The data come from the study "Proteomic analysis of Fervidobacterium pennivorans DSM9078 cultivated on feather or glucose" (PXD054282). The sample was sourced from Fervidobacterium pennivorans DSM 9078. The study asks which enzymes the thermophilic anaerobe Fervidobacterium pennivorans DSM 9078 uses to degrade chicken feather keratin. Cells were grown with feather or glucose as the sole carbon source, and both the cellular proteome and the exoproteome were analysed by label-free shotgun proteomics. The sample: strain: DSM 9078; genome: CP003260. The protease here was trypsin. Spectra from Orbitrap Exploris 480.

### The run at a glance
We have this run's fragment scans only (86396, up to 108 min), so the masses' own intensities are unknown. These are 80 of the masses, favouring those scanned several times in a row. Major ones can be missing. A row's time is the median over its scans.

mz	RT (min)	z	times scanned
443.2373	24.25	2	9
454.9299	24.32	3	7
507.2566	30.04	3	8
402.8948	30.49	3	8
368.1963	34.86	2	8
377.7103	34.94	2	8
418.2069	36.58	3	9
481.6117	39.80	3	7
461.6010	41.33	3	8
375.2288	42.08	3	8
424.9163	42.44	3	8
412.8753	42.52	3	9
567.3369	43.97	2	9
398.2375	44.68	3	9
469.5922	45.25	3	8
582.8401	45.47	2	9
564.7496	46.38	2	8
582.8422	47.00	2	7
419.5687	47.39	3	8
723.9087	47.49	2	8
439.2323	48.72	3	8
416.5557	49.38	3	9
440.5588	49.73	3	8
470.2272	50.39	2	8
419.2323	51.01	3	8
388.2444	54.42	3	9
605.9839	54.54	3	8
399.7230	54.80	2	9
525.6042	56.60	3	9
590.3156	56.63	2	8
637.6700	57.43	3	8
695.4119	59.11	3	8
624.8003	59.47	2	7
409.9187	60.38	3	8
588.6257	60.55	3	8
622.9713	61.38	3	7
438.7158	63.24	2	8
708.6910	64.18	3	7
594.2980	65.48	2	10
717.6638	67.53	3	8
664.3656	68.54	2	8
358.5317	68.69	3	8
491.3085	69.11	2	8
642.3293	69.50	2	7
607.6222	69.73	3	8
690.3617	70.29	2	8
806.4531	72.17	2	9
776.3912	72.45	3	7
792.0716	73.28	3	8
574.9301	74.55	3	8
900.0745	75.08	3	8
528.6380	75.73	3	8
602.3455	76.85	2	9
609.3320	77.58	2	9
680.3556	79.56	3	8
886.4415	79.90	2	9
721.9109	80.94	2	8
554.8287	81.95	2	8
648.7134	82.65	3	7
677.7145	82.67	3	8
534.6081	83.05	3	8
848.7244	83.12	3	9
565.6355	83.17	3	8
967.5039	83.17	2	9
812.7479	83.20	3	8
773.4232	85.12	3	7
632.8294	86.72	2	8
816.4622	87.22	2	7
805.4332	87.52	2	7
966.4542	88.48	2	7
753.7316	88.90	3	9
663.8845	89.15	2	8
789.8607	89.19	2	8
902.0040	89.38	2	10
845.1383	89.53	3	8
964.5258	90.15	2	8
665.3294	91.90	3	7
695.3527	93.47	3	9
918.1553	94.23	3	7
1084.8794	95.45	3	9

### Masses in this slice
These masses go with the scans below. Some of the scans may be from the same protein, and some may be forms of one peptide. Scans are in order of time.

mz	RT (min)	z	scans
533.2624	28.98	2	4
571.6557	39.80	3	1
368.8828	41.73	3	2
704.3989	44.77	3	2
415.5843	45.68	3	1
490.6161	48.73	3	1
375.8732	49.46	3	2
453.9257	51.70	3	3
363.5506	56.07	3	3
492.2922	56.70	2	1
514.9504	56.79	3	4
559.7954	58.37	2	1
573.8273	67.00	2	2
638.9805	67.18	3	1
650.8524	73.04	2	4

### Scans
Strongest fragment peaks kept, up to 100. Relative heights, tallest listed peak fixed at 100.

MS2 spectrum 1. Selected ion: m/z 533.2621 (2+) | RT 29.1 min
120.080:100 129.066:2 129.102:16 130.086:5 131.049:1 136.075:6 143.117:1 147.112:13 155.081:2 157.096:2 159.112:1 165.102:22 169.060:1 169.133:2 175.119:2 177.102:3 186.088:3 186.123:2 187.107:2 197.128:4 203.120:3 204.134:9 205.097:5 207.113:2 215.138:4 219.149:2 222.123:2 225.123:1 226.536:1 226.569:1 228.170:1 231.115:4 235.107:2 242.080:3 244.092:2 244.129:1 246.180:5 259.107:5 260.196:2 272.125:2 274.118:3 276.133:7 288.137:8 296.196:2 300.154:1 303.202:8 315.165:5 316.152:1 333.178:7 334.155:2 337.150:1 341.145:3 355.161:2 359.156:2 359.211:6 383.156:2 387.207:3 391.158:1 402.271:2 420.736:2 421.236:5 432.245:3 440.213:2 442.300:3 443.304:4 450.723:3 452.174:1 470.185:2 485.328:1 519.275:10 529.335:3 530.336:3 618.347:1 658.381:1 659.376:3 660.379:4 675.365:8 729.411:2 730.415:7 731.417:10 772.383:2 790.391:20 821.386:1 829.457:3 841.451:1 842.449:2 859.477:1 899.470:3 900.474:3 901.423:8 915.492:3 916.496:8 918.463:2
Sequences that fit:
  FQDGVSVEGK (confident, 99%)
Ion assignments:
* 120.080 = immonium F
* 129.102 = y1-H2O
* 130.086 = y1-NH3
* 147.112 = y1
* 157.096 = int. GV
* 186.123 = y2-H2O
* 187.107 = y2-NH3
* 204.134 = y2
* 244.092 = int. QD
* 244.129 = int. GVS
* 259.107 = b2-NH3
* 272.125 = int. DGV
* 276.133 = b2
* 315.165 = y3-H2O
* 316.152 = y3-NH3
* 333.178 = y3
* 359.156 = int. DGVS
* 391.158 = b3
* 432.245 = y4
* 450.723 = y9-H2O^2
* 519.275 = y5
* 618.347 = y6
* 675.365 = y7
* 772.383 = y8-H2O
* 790.391 = y8

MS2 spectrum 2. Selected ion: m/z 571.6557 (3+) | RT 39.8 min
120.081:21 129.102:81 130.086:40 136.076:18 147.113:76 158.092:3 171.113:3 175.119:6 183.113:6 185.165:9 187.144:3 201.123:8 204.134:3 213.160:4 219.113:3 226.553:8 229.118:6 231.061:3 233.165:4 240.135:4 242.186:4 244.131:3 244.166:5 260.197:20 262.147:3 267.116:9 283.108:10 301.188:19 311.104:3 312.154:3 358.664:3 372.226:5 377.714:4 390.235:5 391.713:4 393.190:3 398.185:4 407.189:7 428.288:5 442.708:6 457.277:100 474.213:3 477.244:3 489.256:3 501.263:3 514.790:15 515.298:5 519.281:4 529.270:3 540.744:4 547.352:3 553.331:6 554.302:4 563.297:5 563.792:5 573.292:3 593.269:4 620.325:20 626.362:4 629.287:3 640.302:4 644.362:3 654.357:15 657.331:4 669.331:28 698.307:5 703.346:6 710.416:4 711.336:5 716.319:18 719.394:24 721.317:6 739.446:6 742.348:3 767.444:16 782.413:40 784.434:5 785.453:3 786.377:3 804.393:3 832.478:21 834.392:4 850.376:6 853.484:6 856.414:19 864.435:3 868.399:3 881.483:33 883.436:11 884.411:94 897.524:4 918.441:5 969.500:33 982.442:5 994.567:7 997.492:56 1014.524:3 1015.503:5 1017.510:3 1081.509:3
Sequences that fit:
  NSRPVDLVIVTEKDK (confident, 99%)
Ion assignments:
* 129.102 = y1-H2O
* 130.086 = y1-NH3
* 147.113 = y1
* 244.131 = y2-H2O
* 312.154 = int. PVD
* 372.226 = y3-H2O
* 390.235 = y3
* 391.713 = b7^2
* 501.263 = y4-H2O
* 519.281 = y4
* 554.302 = b5
* 620.325 = y5
* 669.331 = b6
* 719.394 = y6
* 782.413 = b7
* 832.478 = y7
* 853.484 = a8
* 881.483 = b8
* 994.567 = b9

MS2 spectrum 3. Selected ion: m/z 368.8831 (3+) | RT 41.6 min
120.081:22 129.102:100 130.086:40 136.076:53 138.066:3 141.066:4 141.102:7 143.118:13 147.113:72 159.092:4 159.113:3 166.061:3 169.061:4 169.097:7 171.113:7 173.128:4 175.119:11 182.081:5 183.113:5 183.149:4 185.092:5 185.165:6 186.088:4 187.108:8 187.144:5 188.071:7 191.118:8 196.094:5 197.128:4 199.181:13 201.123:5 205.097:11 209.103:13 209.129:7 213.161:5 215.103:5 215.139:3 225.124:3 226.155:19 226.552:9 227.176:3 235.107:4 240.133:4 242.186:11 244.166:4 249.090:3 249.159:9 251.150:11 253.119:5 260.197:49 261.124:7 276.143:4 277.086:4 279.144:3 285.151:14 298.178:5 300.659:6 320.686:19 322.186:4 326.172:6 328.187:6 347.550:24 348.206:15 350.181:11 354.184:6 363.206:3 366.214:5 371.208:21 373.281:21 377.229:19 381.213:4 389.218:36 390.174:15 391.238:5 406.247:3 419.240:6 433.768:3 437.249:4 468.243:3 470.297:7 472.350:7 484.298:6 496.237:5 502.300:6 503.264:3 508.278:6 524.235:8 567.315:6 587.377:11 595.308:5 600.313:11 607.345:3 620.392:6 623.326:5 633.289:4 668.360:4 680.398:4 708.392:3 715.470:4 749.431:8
Sequences that fit:
  M[+15.9949]ELKDVILK (confident, 99%)
Ion assignments:
* 129.102 = y1-H2O
* 130.086 = y1-NH3
* 147.113 = y1
* 187.144 = y3^2
* 242.186 = y2-H2O
* 249.090 = a2
* 260.197 = y2
* 277.086 = b2
* 326.172 = b3-CH4SO
* 328.187 = int. DVI
* 347.550 = precursor-CH4SO^3
* 363.206 = precursor-NH3^3
* 373.281 = y3
* 470.297 = y8-H2O^2
* 472.350 = y4
* 587.377 = y5
* 633.289 = b5
* 668.360 = b6-CH4SO
* 715.470 = y6

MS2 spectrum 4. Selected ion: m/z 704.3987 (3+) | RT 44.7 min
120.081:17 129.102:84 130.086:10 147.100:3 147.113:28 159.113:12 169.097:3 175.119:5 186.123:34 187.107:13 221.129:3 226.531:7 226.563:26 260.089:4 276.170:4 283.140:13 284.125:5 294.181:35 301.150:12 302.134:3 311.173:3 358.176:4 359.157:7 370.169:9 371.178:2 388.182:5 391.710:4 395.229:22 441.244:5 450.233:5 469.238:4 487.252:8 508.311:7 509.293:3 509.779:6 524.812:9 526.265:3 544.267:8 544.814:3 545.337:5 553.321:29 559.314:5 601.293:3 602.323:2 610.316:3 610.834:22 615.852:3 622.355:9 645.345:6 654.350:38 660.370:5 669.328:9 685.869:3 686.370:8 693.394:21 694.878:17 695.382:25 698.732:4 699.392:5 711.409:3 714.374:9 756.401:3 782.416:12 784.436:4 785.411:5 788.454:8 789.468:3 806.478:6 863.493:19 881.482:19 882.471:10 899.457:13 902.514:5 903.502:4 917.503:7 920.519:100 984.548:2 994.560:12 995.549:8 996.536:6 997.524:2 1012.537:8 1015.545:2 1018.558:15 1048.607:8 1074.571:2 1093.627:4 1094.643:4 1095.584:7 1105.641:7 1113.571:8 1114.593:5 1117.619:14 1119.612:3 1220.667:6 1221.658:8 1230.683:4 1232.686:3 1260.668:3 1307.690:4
Compared with scan 2, the neutral mass is about 398.23 Da heavier. The peaks in common include scan 2's b6, b7, b7^2, b8 and b9. Shifted by that mass: that scan's y1 to 545.337 (y4 here), y3 to 788.454 (y6 here), y4 to 917.503 (y7 here), y5 to 1018.558 (y8 here), y6 to 1117.619 (y9 here).
Sequences that fit:
  NSRPVDLVIVTEKDKIER (probable, 90%)
Ion assignments:
* 175.119 = y1
* 391.710 = b7^2
* 441.244 = b8^2
* 509.779 = y8^2
* 545.337 = y4
* 559.314 = y9^2
* 615.852 = y10^2
* 660.370 = y5
* 669.328 = b6
* 698.732 = precursor-NH3^3
* 782.416 = b7
* 788.454 = y6
* 881.482 = b8
* 917.503 = y7
* 994.560 = b9
* 1018.558 = y8
* 1093.627 = b10
* 1117.619 = y9
* 1230.683 = y10

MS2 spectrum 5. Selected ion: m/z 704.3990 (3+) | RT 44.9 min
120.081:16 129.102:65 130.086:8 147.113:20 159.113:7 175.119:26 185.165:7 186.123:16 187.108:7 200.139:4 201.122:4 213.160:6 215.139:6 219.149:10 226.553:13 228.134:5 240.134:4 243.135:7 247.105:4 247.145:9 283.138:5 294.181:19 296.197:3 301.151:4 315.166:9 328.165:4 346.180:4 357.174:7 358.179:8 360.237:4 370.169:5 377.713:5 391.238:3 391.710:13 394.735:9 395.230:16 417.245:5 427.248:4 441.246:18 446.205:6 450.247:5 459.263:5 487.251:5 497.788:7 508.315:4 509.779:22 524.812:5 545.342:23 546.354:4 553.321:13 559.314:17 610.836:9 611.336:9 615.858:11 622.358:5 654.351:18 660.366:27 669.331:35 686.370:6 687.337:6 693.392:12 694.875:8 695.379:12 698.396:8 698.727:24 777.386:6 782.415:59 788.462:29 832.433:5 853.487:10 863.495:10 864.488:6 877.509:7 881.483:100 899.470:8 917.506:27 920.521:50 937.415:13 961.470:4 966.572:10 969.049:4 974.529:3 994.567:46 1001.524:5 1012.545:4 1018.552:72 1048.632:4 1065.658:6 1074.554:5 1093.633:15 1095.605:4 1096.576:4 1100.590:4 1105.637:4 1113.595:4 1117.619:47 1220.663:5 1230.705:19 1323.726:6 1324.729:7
Same precursor as scan 4 and at about the same time. Shared peaks include scan 4's y6, y7, y8, y8^2, y9, y9^2, y10 and y10^2.
Sequences that fit:
  NSRPVDLVIVTEKDKIER (confident, 99%)
Ion assignments:
* 175.119 = y1
* 185.165 = int. LV-CO
* 201.122 = int. VT
* 213.160 = int. LV
* 215.139 = int. IE-CO
* 243.135 = int. IE
* 358.179 = b3
* 391.710 = b7^2
* 394.735 = y6^2
* 417.245 = y3
* 441.246 = b8^2
* 450.247 = y7-H2O^2
* 497.788 = b9^2
* 509.779 = y8^2
* 545.342 = y4
* 559.314 = y9^2
* 615.858 = y10^2
* 660.366 = y5
* 669.331 = b6
* 698.396 = precursor-H2O^3
* 698.727 = precursor-NH3^3
* 782.415 = b7
* 788.462 = y6
* 853.487 = a8
* 877.509 = y15^2
* 881.483 = b8
* 917.506 = y7
* 966.572 = a9
* 994.567 = b9
* 1001.524 = y8-NH3
* 1018.552 = y8
* 1093.633 = b10
* 1100.590 = y9-NH3
* 1117.619 = y9
* 1230.705 = y10
* 1323.726 = b12
* 1324.729 = b12 13C

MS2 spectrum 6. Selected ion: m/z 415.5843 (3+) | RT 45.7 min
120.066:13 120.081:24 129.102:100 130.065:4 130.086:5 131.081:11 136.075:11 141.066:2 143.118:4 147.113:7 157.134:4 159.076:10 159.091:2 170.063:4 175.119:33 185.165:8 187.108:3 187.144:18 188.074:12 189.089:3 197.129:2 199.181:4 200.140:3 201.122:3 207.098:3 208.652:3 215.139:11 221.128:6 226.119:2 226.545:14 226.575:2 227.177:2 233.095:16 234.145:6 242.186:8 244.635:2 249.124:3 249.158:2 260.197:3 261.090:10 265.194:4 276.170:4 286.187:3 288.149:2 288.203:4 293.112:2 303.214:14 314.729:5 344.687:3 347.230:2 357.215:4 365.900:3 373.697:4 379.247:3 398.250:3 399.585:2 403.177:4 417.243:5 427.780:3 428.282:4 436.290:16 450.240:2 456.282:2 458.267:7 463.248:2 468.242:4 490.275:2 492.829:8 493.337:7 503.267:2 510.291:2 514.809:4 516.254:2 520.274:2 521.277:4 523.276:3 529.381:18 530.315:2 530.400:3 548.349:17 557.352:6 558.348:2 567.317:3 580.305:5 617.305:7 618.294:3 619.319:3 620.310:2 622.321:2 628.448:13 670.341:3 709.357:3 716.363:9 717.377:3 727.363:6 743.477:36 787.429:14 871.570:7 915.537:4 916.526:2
Sequences that fit:
  MELKDVILKR (confident, 99%)
Ion assignments:
* 175.119 = y1
* 200.140 = y3-NH3^2
* 208.652 = y3^2
* 233.095 = a2
* 261.090 = b2
* 265.194 = y4^2
* 286.187 = y2-NH3
* 303.214 = y2
* 314.729 = y5^2
* 357.215 = int. LKD
* 427.780 = y7-NH3^2
* 436.290 = y7^2
* 456.282 = int. LKDV
* 492.829 = y8^2
* 529.381 = y4
* 548.349 = y9-H2O^2
* 557.352 = y9^2
* 628.448 = y5
* 716.363 = b6
* 743.477 = y6
* 871.570 = y7

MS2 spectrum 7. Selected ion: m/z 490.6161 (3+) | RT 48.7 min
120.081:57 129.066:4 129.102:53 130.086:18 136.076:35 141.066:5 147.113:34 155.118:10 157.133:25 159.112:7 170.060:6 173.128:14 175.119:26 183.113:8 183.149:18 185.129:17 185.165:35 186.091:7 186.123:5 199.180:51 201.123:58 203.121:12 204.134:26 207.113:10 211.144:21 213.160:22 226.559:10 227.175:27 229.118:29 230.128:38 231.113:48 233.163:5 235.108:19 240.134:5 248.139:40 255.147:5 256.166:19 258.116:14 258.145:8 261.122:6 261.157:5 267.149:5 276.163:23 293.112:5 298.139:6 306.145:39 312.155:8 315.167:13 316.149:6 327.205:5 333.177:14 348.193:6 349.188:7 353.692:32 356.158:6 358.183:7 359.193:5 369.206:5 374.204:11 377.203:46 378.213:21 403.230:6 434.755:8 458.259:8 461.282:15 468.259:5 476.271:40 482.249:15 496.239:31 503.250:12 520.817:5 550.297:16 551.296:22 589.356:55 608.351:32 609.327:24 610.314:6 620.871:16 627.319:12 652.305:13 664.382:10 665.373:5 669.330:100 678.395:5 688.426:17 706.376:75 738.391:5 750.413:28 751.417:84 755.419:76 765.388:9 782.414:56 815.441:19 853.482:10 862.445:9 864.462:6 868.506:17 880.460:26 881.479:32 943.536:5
Relative to scan 2, the neutral mass is about 243.12 Da lighter. The peaks in common include scan 2's b6, b7, b8 and y1. Shifted by that mass: scan 2's y5 to 377.203 (y3 here), y6 to 476.271 (y4 here), y7 to 589.356 (y5 here).
Sequences that fit:
  NSRPVDLVIVTEK (confident, 99%)
Ion assignments:
* 129.102 = y1-H2O
* 130.086 = y1-NH3
* 147.113 = y1
* 230.128 = y4-NH3^2
* 258.145 = y2-H2O
* 312.155 = int. PVD
* 358.183 = b3
* 359.193 = y3-H2O
* 377.203 = y3
* 458.259 = y4-H2O
* 468.259 = int. RPVD
* 476.271 = y4
* 589.356 = y5
* 652.305 = b6-NH3
* 669.330 = b6
* 678.395 = y12^2
* 688.426 = y6
* 765.388 = b7-NH3
* 782.414 = b7
* 864.462 = b8-NH3
* 881.479 = b8
Probably co-isolated: QFPLYEGK/2 at m/z 491.26, with y2 204.134, y3 333.177, y4 496.239, y5 609.327, y6 706.376

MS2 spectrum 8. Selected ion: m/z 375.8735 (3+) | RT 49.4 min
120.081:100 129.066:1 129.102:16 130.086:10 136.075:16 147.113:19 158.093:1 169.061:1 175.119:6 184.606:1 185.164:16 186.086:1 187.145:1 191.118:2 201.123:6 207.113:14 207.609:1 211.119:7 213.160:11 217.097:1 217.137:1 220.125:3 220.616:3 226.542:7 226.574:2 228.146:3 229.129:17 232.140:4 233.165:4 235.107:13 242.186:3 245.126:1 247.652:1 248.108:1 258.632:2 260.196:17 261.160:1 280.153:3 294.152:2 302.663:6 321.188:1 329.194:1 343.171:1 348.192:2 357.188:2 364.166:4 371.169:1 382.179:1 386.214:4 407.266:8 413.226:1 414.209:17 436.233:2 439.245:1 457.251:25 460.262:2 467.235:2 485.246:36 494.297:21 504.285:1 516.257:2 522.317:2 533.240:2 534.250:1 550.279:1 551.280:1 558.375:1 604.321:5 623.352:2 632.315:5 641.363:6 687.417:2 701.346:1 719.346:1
Sequences that fit:
  AREGAFSFLK (confident, 99%)
Ion assignments:
* 120.081 = immonium F
* 129.066 = int. GA
* 129.102 = y1-H2O
* 130.086 = y1-NH3
* 147.113 = y1
* 207.113 = int. FS-CO
* 207.609 = b4^2
* 211.119 = b2-NH3
* 217.097 = int. FS-H2O
* 228.146 = b2
* 233.165 = int. FL-CO
* 235.107 = int. FS
* 242.186 = y2-H2O
* 247.652 = y4^2
* 260.196 = y2
* 261.160 = int. FL
* 321.188 = y5^2
* 329.194 = a3
* 343.171 = int. REG
* 348.192 = y6-NH3^2
* 357.188 = b3
* 364.166 = int. FSF-H2O
* 382.179 = int. FSF
* 386.214 = a4
* 407.266 = y3
* 414.209 = b4
* 457.251 = a5
* 467.235 = b5-H2O
* 485.246 = b5
* 494.297 = y4
* 604.321 = a6
* 623.352 = y5-H2O
* 632.315 = b6
* 641.363 = y5
* 719.346 = b7

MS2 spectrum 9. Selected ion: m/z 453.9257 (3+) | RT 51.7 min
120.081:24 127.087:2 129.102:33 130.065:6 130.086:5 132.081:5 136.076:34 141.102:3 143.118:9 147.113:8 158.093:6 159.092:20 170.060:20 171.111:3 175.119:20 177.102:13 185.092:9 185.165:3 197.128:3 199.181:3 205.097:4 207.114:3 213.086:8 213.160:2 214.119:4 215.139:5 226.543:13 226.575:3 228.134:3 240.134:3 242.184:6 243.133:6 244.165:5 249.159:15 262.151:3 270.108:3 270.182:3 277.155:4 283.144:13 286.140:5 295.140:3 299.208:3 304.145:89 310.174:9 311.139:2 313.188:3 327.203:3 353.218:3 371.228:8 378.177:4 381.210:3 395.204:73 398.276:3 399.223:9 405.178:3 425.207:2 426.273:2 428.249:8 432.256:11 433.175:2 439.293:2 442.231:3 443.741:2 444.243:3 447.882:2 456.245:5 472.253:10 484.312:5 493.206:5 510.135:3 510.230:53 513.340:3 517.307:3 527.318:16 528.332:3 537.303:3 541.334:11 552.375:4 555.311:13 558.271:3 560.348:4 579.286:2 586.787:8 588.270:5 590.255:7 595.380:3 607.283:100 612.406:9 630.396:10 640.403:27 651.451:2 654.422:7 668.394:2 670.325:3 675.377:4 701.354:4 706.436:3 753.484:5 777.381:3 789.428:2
Sequences that fit:
  IKEIVGIPDGYR (possible, 50%)
  IKELVGIPDGYR (possible, 50%)
The I/L forms fit the peaks equally well.
Ion assignments for the first candidate:
* 136.076 = immonium Y
* 143.118 = int. GI-CO
* 158.093 = y1-NH3
* 171.111 = int. GI
* 175.119 = y1
* 185.092 = int. PD-CO
* 185.165 = int. IV-CO
* 213.086 = int. PD
* 213.160 = int. IV
* 215.139 = int. EI-CO
* 242.184 = b2
* 243.133 = int. EI
* 270.108 = int. PDG
* 270.182 = int. IVG
* 295.140 = y5-H2O^2
* 304.145 = y5^2
* 353.218 = b3-H2O
* 371.228 = b3
* 378.177 = y3-NH3
* 395.204 = y3
* 399.223 = int. EIVG
* 484.312 = b4
* 493.206 = y4-NH3
* 510.230 = y4
* 590.255 = y5-NH3
* 607.283 = y5
* 612.406 = a6
* 640.403 = b6
* 753.484 = b7
* 777.381 = y7

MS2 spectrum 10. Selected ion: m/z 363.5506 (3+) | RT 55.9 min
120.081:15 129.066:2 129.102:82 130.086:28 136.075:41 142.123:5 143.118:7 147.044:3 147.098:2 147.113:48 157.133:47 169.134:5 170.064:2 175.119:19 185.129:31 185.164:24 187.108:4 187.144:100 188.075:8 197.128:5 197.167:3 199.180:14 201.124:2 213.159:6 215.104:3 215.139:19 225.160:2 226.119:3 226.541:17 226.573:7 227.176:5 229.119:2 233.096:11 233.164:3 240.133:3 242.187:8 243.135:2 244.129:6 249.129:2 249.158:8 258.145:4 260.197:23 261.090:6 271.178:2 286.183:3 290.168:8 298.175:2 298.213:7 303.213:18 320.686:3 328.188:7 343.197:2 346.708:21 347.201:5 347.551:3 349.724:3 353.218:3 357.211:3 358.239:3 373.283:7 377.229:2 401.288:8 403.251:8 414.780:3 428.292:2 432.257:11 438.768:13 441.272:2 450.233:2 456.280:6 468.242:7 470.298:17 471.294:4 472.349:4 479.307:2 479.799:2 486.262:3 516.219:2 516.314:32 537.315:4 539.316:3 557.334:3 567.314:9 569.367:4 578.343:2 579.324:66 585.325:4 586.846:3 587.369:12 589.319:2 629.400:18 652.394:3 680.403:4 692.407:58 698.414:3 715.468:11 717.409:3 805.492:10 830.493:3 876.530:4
Against scan 3, the neutral mass is about 16.00 Da lighter. Recurring here: that scan's y1, y2, y3, y3^2, y4, y5 and y6. Shifted by that mass: that scan's b2 to 261.090.
Sequences that fit:
  MELKDVILK (confident, 99%)
Ion assignments:
* 129.102 = y1-H2O
* 130.086 = y1-NH3
* 147.113 = y1
* 187.144 = y3^2
* 233.096 = a2
* 242.187 = y2-H2O
* 260.197 = y2
* 261.090 = b2
* 328.188 = int. DVI
* 343.197 = int. KDV
* 349.724 = y6-NH3^2
* 357.211 = int. LKD
* 358.239 = y6^2
* 373.283 = y3
* 414.780 = y7^2
* 441.272 = int. DVIL
* 456.280 = int. LKDV
* 470.298 = y8-H2O^2
* 472.349 = y4
* 479.307 = y8^2
* 569.367 = y5-H2O
* 587.369 = y5
* 715.468 = y6

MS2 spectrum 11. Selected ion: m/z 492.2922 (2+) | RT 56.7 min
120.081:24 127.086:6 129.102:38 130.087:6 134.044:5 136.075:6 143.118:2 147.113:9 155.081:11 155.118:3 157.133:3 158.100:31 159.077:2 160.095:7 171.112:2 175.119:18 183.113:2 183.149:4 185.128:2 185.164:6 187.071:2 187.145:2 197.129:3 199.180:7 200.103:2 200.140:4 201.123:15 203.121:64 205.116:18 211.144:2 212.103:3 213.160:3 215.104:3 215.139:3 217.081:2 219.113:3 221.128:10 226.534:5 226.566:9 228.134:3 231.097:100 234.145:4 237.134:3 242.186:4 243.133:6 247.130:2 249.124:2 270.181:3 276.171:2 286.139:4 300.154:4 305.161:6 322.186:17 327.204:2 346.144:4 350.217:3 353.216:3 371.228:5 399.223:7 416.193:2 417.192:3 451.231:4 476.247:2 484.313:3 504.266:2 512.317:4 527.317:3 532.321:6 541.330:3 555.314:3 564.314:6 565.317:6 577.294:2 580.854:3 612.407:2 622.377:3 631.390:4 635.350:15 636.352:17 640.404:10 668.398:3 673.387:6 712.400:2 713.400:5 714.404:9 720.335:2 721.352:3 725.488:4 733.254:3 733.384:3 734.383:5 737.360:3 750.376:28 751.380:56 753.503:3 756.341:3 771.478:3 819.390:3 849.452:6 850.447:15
Sequences that fit:
  IKEIVGIPD (probable, 90%)
  IKELVGIPD (unlikely, 10%)
The I/L forms fit the peaks equally well.
Ion assignments for the first candidate:
* 134.044 = y1
* 231.097 = y2
* 234.145 = b4-NH3^2
* 242.186 = b2
* 353.216 = b3-H2O
* 371.228 = b3
* 484.313 = b4
* 612.407 = a6
* 640.404 = b6

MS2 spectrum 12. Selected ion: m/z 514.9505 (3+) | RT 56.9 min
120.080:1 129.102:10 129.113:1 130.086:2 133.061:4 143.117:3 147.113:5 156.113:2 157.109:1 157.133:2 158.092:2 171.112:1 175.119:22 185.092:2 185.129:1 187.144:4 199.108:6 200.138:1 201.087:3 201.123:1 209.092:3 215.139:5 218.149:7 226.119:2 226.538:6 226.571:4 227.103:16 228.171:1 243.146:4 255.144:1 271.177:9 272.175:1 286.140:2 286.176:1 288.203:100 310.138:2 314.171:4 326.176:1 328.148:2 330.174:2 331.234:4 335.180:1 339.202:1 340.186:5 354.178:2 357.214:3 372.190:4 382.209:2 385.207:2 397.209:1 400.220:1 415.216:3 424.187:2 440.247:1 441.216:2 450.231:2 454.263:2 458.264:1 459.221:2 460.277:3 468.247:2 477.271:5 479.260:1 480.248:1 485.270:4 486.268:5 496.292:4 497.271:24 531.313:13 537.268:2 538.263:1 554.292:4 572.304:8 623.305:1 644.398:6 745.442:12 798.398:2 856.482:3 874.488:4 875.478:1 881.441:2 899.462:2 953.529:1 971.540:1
Sequences that fit:
  NKEISPETLAEIAK (confident, 99%)
Ion assignments:
* 129.102 = y1-H2O
* 130.086 = y1-NH3
* 147.113 = y1
* 200.138 = y2-H2O
* 201.123 = y2-NH3
* 218.149 = y2
* 226.119 = b2-NH3
* 243.146 = b2
* 286.176 = int. TLA
* 310.138 = int. PET-H2O
* 314.171 = int. LAE
* 326.176 = b6-H2O^2
* 328.148 = int. PET
* 331.234 = y3
* 335.180 = b6^2
* 354.178 = b3-H2O
* 372.190 = b3
* 385.207 = int. AEIA
* 415.216 = int. ETLA
* 441.216 = b8-H2O^2
* 450.231 = b8^2
* 458.264 = int. KEIS
* 460.277 = y4
* 468.247 = b4-NH3
* 477.271 = y9-H2O^2
* 485.270 = b4
* 486.268 = y9^2
* 531.313 = y5
* 554.292 = b5-H2O
* 572.304 = b5
* 644.398 = y6
* 745.442 = y7
* 798.398 = b7
* 856.482 = y8-H2O
* 874.488 = y8
* 881.441 = b8-H2O
* 953.529 = y9-H2O
* 971.540 = y9

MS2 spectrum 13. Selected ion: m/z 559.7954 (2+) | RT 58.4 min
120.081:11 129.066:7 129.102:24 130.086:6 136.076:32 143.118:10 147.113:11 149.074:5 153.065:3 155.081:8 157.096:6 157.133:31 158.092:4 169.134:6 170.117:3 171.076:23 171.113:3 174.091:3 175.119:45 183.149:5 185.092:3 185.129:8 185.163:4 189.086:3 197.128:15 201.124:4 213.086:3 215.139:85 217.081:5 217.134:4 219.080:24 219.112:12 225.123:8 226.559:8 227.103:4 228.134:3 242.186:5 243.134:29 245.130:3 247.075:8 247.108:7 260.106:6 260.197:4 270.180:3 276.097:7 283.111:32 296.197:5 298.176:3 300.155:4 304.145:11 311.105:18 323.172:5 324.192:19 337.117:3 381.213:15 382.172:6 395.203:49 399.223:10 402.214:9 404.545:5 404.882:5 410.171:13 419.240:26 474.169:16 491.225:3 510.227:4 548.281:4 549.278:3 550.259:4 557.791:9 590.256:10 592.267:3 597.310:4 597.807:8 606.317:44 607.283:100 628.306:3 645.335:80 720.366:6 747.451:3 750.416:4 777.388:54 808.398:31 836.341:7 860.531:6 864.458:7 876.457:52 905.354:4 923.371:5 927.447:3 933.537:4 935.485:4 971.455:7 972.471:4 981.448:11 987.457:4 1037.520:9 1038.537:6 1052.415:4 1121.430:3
Sequences that fit:
  EIVGIPDGYR (possible, 50%)
  ELVGIPDGYR (possible, 50%)
The I/L forms fit the peaks equally well.
Ion assignments for the first candidate:
* 129.102 = int. VG-CO
* 136.076 = immonium Y
* 143.118 = int. GI-CO
* 157.096 = int. VG
* 158.092 = y1-NH3
* 171.113 = int. GI
* 175.119 = y1
* 185.092 = int. PD-CO
* 213.086 = int. PD
* 215.139 = a2
* 225.123 = b2-H2O
* 243.134 = b2
* 270.180 = int. IVG
* 304.145 = y5^2
* 324.192 = b3-H2O
* 381.213 = b4-H2O
* 395.203 = y3
* 399.223 = b4
* 510.227 = y4
* 590.256 = y5-NH3
* 607.283 = y5
* 720.366 = y6
* 777.388 = y7
* 876.457 = y8
Probably co-isolated: M[+15.9949]YYPEPFR/2 at m/z 559.75, with b2 311.105, y3 419.240, b3 474.169, y4 548.281, y5 645.335, y6 808.398, y7 971.455

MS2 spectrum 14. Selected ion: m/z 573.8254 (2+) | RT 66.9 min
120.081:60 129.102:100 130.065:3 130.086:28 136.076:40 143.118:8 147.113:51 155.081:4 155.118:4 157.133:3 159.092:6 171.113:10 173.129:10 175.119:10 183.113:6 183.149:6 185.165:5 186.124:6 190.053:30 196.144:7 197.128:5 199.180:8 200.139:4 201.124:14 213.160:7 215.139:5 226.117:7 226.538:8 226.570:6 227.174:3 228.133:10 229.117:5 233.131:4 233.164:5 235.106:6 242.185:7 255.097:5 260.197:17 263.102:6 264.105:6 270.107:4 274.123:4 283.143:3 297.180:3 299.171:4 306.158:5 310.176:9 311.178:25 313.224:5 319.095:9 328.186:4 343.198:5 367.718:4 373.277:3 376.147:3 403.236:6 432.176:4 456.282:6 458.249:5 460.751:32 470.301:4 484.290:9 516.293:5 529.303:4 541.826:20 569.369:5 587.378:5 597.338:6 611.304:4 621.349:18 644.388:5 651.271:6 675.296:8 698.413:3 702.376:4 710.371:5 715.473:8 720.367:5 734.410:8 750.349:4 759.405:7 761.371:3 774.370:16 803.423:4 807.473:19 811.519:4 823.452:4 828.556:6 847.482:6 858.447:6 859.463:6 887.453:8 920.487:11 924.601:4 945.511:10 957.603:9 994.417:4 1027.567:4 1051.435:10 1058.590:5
Against scan 3, the neutral mass is about 42.01 Da heavier. Recurring here: that scan's y1, y2, y3, y5 and y6. Moved by the same mass: scan 3's b2 to 319.095, b5 to 675.296.
Sequences that fit:
  [+42.0106]-M[+15.9949]ELKDVILK (confident, 99%)
Ion assignments:
* 129.102 = y1-H2O
* 130.086 = y1-NH3
* 147.113 = y1
* 190.053 = b1
* 242.185 = y2-H2O
* 255.097 = b2-CH4SO
* 260.197 = y2
* 319.095 = b2
* 328.186 = int. DVI
* 343.198 = int. KDV
* 373.277 = y3
* 432.176 = b3
* 456.282 = int. LKDV
* 470.301 = y8-H2O^2
* 541.826 = precursor-CH4SO^2
* 569.369 = y5-H2O
* 587.378 = y5
* 611.304 = b5-CH4SO
* 675.296 = b5
* 710.371 = b6-CH4SO
* 715.473 = y6
* 774.370 = b6
* 811.519 = y7-NH3
* 823.452 = b7-CH4SO
* 828.556 = y7
* 859.463 = a7
* 887.453 = b7
* 957.603 = y8

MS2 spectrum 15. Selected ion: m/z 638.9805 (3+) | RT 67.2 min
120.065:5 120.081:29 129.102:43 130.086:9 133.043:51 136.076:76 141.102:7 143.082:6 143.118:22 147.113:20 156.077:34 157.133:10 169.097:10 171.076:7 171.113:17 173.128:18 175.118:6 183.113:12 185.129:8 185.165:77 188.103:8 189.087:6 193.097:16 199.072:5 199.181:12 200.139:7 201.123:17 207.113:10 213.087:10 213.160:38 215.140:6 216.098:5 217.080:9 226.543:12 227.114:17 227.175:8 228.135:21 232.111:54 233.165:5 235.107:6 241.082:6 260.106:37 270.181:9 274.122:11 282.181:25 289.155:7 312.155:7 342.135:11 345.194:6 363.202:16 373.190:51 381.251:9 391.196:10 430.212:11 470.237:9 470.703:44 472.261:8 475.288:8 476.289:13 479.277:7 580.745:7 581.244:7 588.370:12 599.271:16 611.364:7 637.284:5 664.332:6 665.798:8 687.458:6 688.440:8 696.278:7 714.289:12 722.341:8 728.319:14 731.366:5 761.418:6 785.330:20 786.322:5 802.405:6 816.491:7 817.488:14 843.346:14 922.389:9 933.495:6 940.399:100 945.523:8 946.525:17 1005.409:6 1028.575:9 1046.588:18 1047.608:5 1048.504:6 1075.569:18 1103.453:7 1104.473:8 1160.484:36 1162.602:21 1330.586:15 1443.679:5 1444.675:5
Sequences that fit:
  VLC[+57.0215]VIGIGYPDEEKDAH (confident, 99%)
Ion assignments:
* 133.043 = immonium C(cam)
* 136.076 = immonium Y
* 156.077 = y1
* 185.165 = a2
* 213.160 = b2
* 227.114 = y2
* 228.135 = int. GIG
* 270.181 = int. VIG
* 345.194 = a3
* 373.190 = b3
* 391.196 = int. GIGY
* 430.212 = int. C[+57.0215]VIG
* 470.237 = y4
* 470.703 = y8^2
* 472.261 = b4
* 580.745 = y10^2
* 581.244 = y10^2 13C
* 599.271 = y5
* 637.284 = y11^2
* 665.798 = y12^2
* 714.289 = int. PDEEKD
* 722.341 = y13^2
* 728.319 = y6
* 843.346 = y7
* 922.389 = y8-H2O
* 940.399 = y8
* 1103.453 = y9
* 1160.484 = y10
* 1330.586 = y12
* 1443.679 = y13
* 1444.675 = y13 13C

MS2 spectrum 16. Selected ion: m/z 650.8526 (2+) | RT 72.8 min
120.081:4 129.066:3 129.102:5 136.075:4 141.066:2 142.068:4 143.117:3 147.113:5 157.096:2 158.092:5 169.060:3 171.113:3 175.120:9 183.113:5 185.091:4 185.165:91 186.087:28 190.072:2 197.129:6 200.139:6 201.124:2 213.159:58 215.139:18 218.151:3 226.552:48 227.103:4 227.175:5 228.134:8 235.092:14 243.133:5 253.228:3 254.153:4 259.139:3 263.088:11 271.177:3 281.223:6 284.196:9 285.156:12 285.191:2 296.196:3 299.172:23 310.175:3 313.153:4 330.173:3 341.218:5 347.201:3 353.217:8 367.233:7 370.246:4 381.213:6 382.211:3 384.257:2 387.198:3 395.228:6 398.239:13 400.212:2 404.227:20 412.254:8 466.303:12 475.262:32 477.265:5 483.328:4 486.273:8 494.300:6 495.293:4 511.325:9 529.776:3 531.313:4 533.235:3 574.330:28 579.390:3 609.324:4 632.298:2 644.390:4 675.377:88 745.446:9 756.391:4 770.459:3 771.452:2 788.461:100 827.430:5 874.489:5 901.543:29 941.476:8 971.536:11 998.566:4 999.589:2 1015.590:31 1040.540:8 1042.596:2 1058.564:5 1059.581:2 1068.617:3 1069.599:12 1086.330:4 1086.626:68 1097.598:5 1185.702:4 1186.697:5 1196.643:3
Compared with scan 12, this peptide measures about 242.14 Da lighter. Recurring here: scan 12's y1, y2, y5, y6, y7, y8, y9 and y9^2. Shifted by that mass: that scan's b4 to 243.133 (b2 here).
Sequences that fit:
  EISPETLAEIAK (probable, 90%)
Ion assignments:
* 129.102 = y1-H2O
* 147.113 = y1
* 200.139 = y2-H2O
* 201.124 = y2-NH3
* 215.139 = a2
* 218.151 = y2
* 243.133 = b2
* 477.265 = y9-H2O^2
* 486.273 = y9^2
* 531.313 = y5
* 644.390 = y6
* 745.446 = y7
* 874.489 = y8
* 971.536 = y9
* 1058.564 = y10
Probably co-isolated: LVANLLTVAGATR/2 at m/z 649.89, with y1 175.120, b2 213.159, b3 284.196, y3 347.201, b4 398.239, y4 404.227, y5 475.262, b5 511.325, y6 574.330, y7 675.377, y8 788.461, y9 901.543, y10 1015.590, y11 1086.626

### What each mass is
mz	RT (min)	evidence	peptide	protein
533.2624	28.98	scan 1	FQDGVSVEGK	Nitroreductase (H9UB74)
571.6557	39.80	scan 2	NSRPVDLVIVTEKDK	Nitroreductase (H9UB74)
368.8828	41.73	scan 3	M[+15.9949]ELKDVILK	Nitroreductase (H9UB74)
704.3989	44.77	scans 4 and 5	NSRPVDLVIVTEKDKIER	Nitroreductase (H9UB74)
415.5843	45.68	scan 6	MELKDVILKR	Nitroreductase (H9UB74)
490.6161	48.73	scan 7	NSRPVDLVIVTEK	Nitroreductase (H9UB74)
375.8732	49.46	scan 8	AREGAFSFLK	Nitroreductase (H9UB74)
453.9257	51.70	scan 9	IKEIVGIPDGYR (I or L uncertain)	Nitroreductase (H9UB74)
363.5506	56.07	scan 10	MELKDVILK	Nitroreductase (H9UB74)
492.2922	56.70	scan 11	IKEIVGIPD	Nitroreductase (H9UB74)
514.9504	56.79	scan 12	NKEISPETLAEIAK	Nitroreductase (H9UB74)
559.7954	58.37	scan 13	EIVGIPDGYR (I or L uncertain)	Nitroreductase (H9UB74)
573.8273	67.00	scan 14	[+42.0106]-M[+15.9949]ELKDVILK	Nitroreductase (H9UB74)
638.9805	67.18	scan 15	VLC[+57.0215]VIGIGYPDEEKDAH	Nitroreductase (H9UB74)
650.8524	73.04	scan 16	EISPETLAEIAK	Nitroreductase (H9UB74)

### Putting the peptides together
- Scans 1, 2, 3, 4, 5, 6, 7, 8, 9, 10, 11, 12, 13, 14, 15 and 16: 13 peptides of Nitroreductase (Ferpe_0638, H9UB74). These scans cover residues 1-10, 18-31, 41-58, 62-71 and 119-157 of its 172 residues.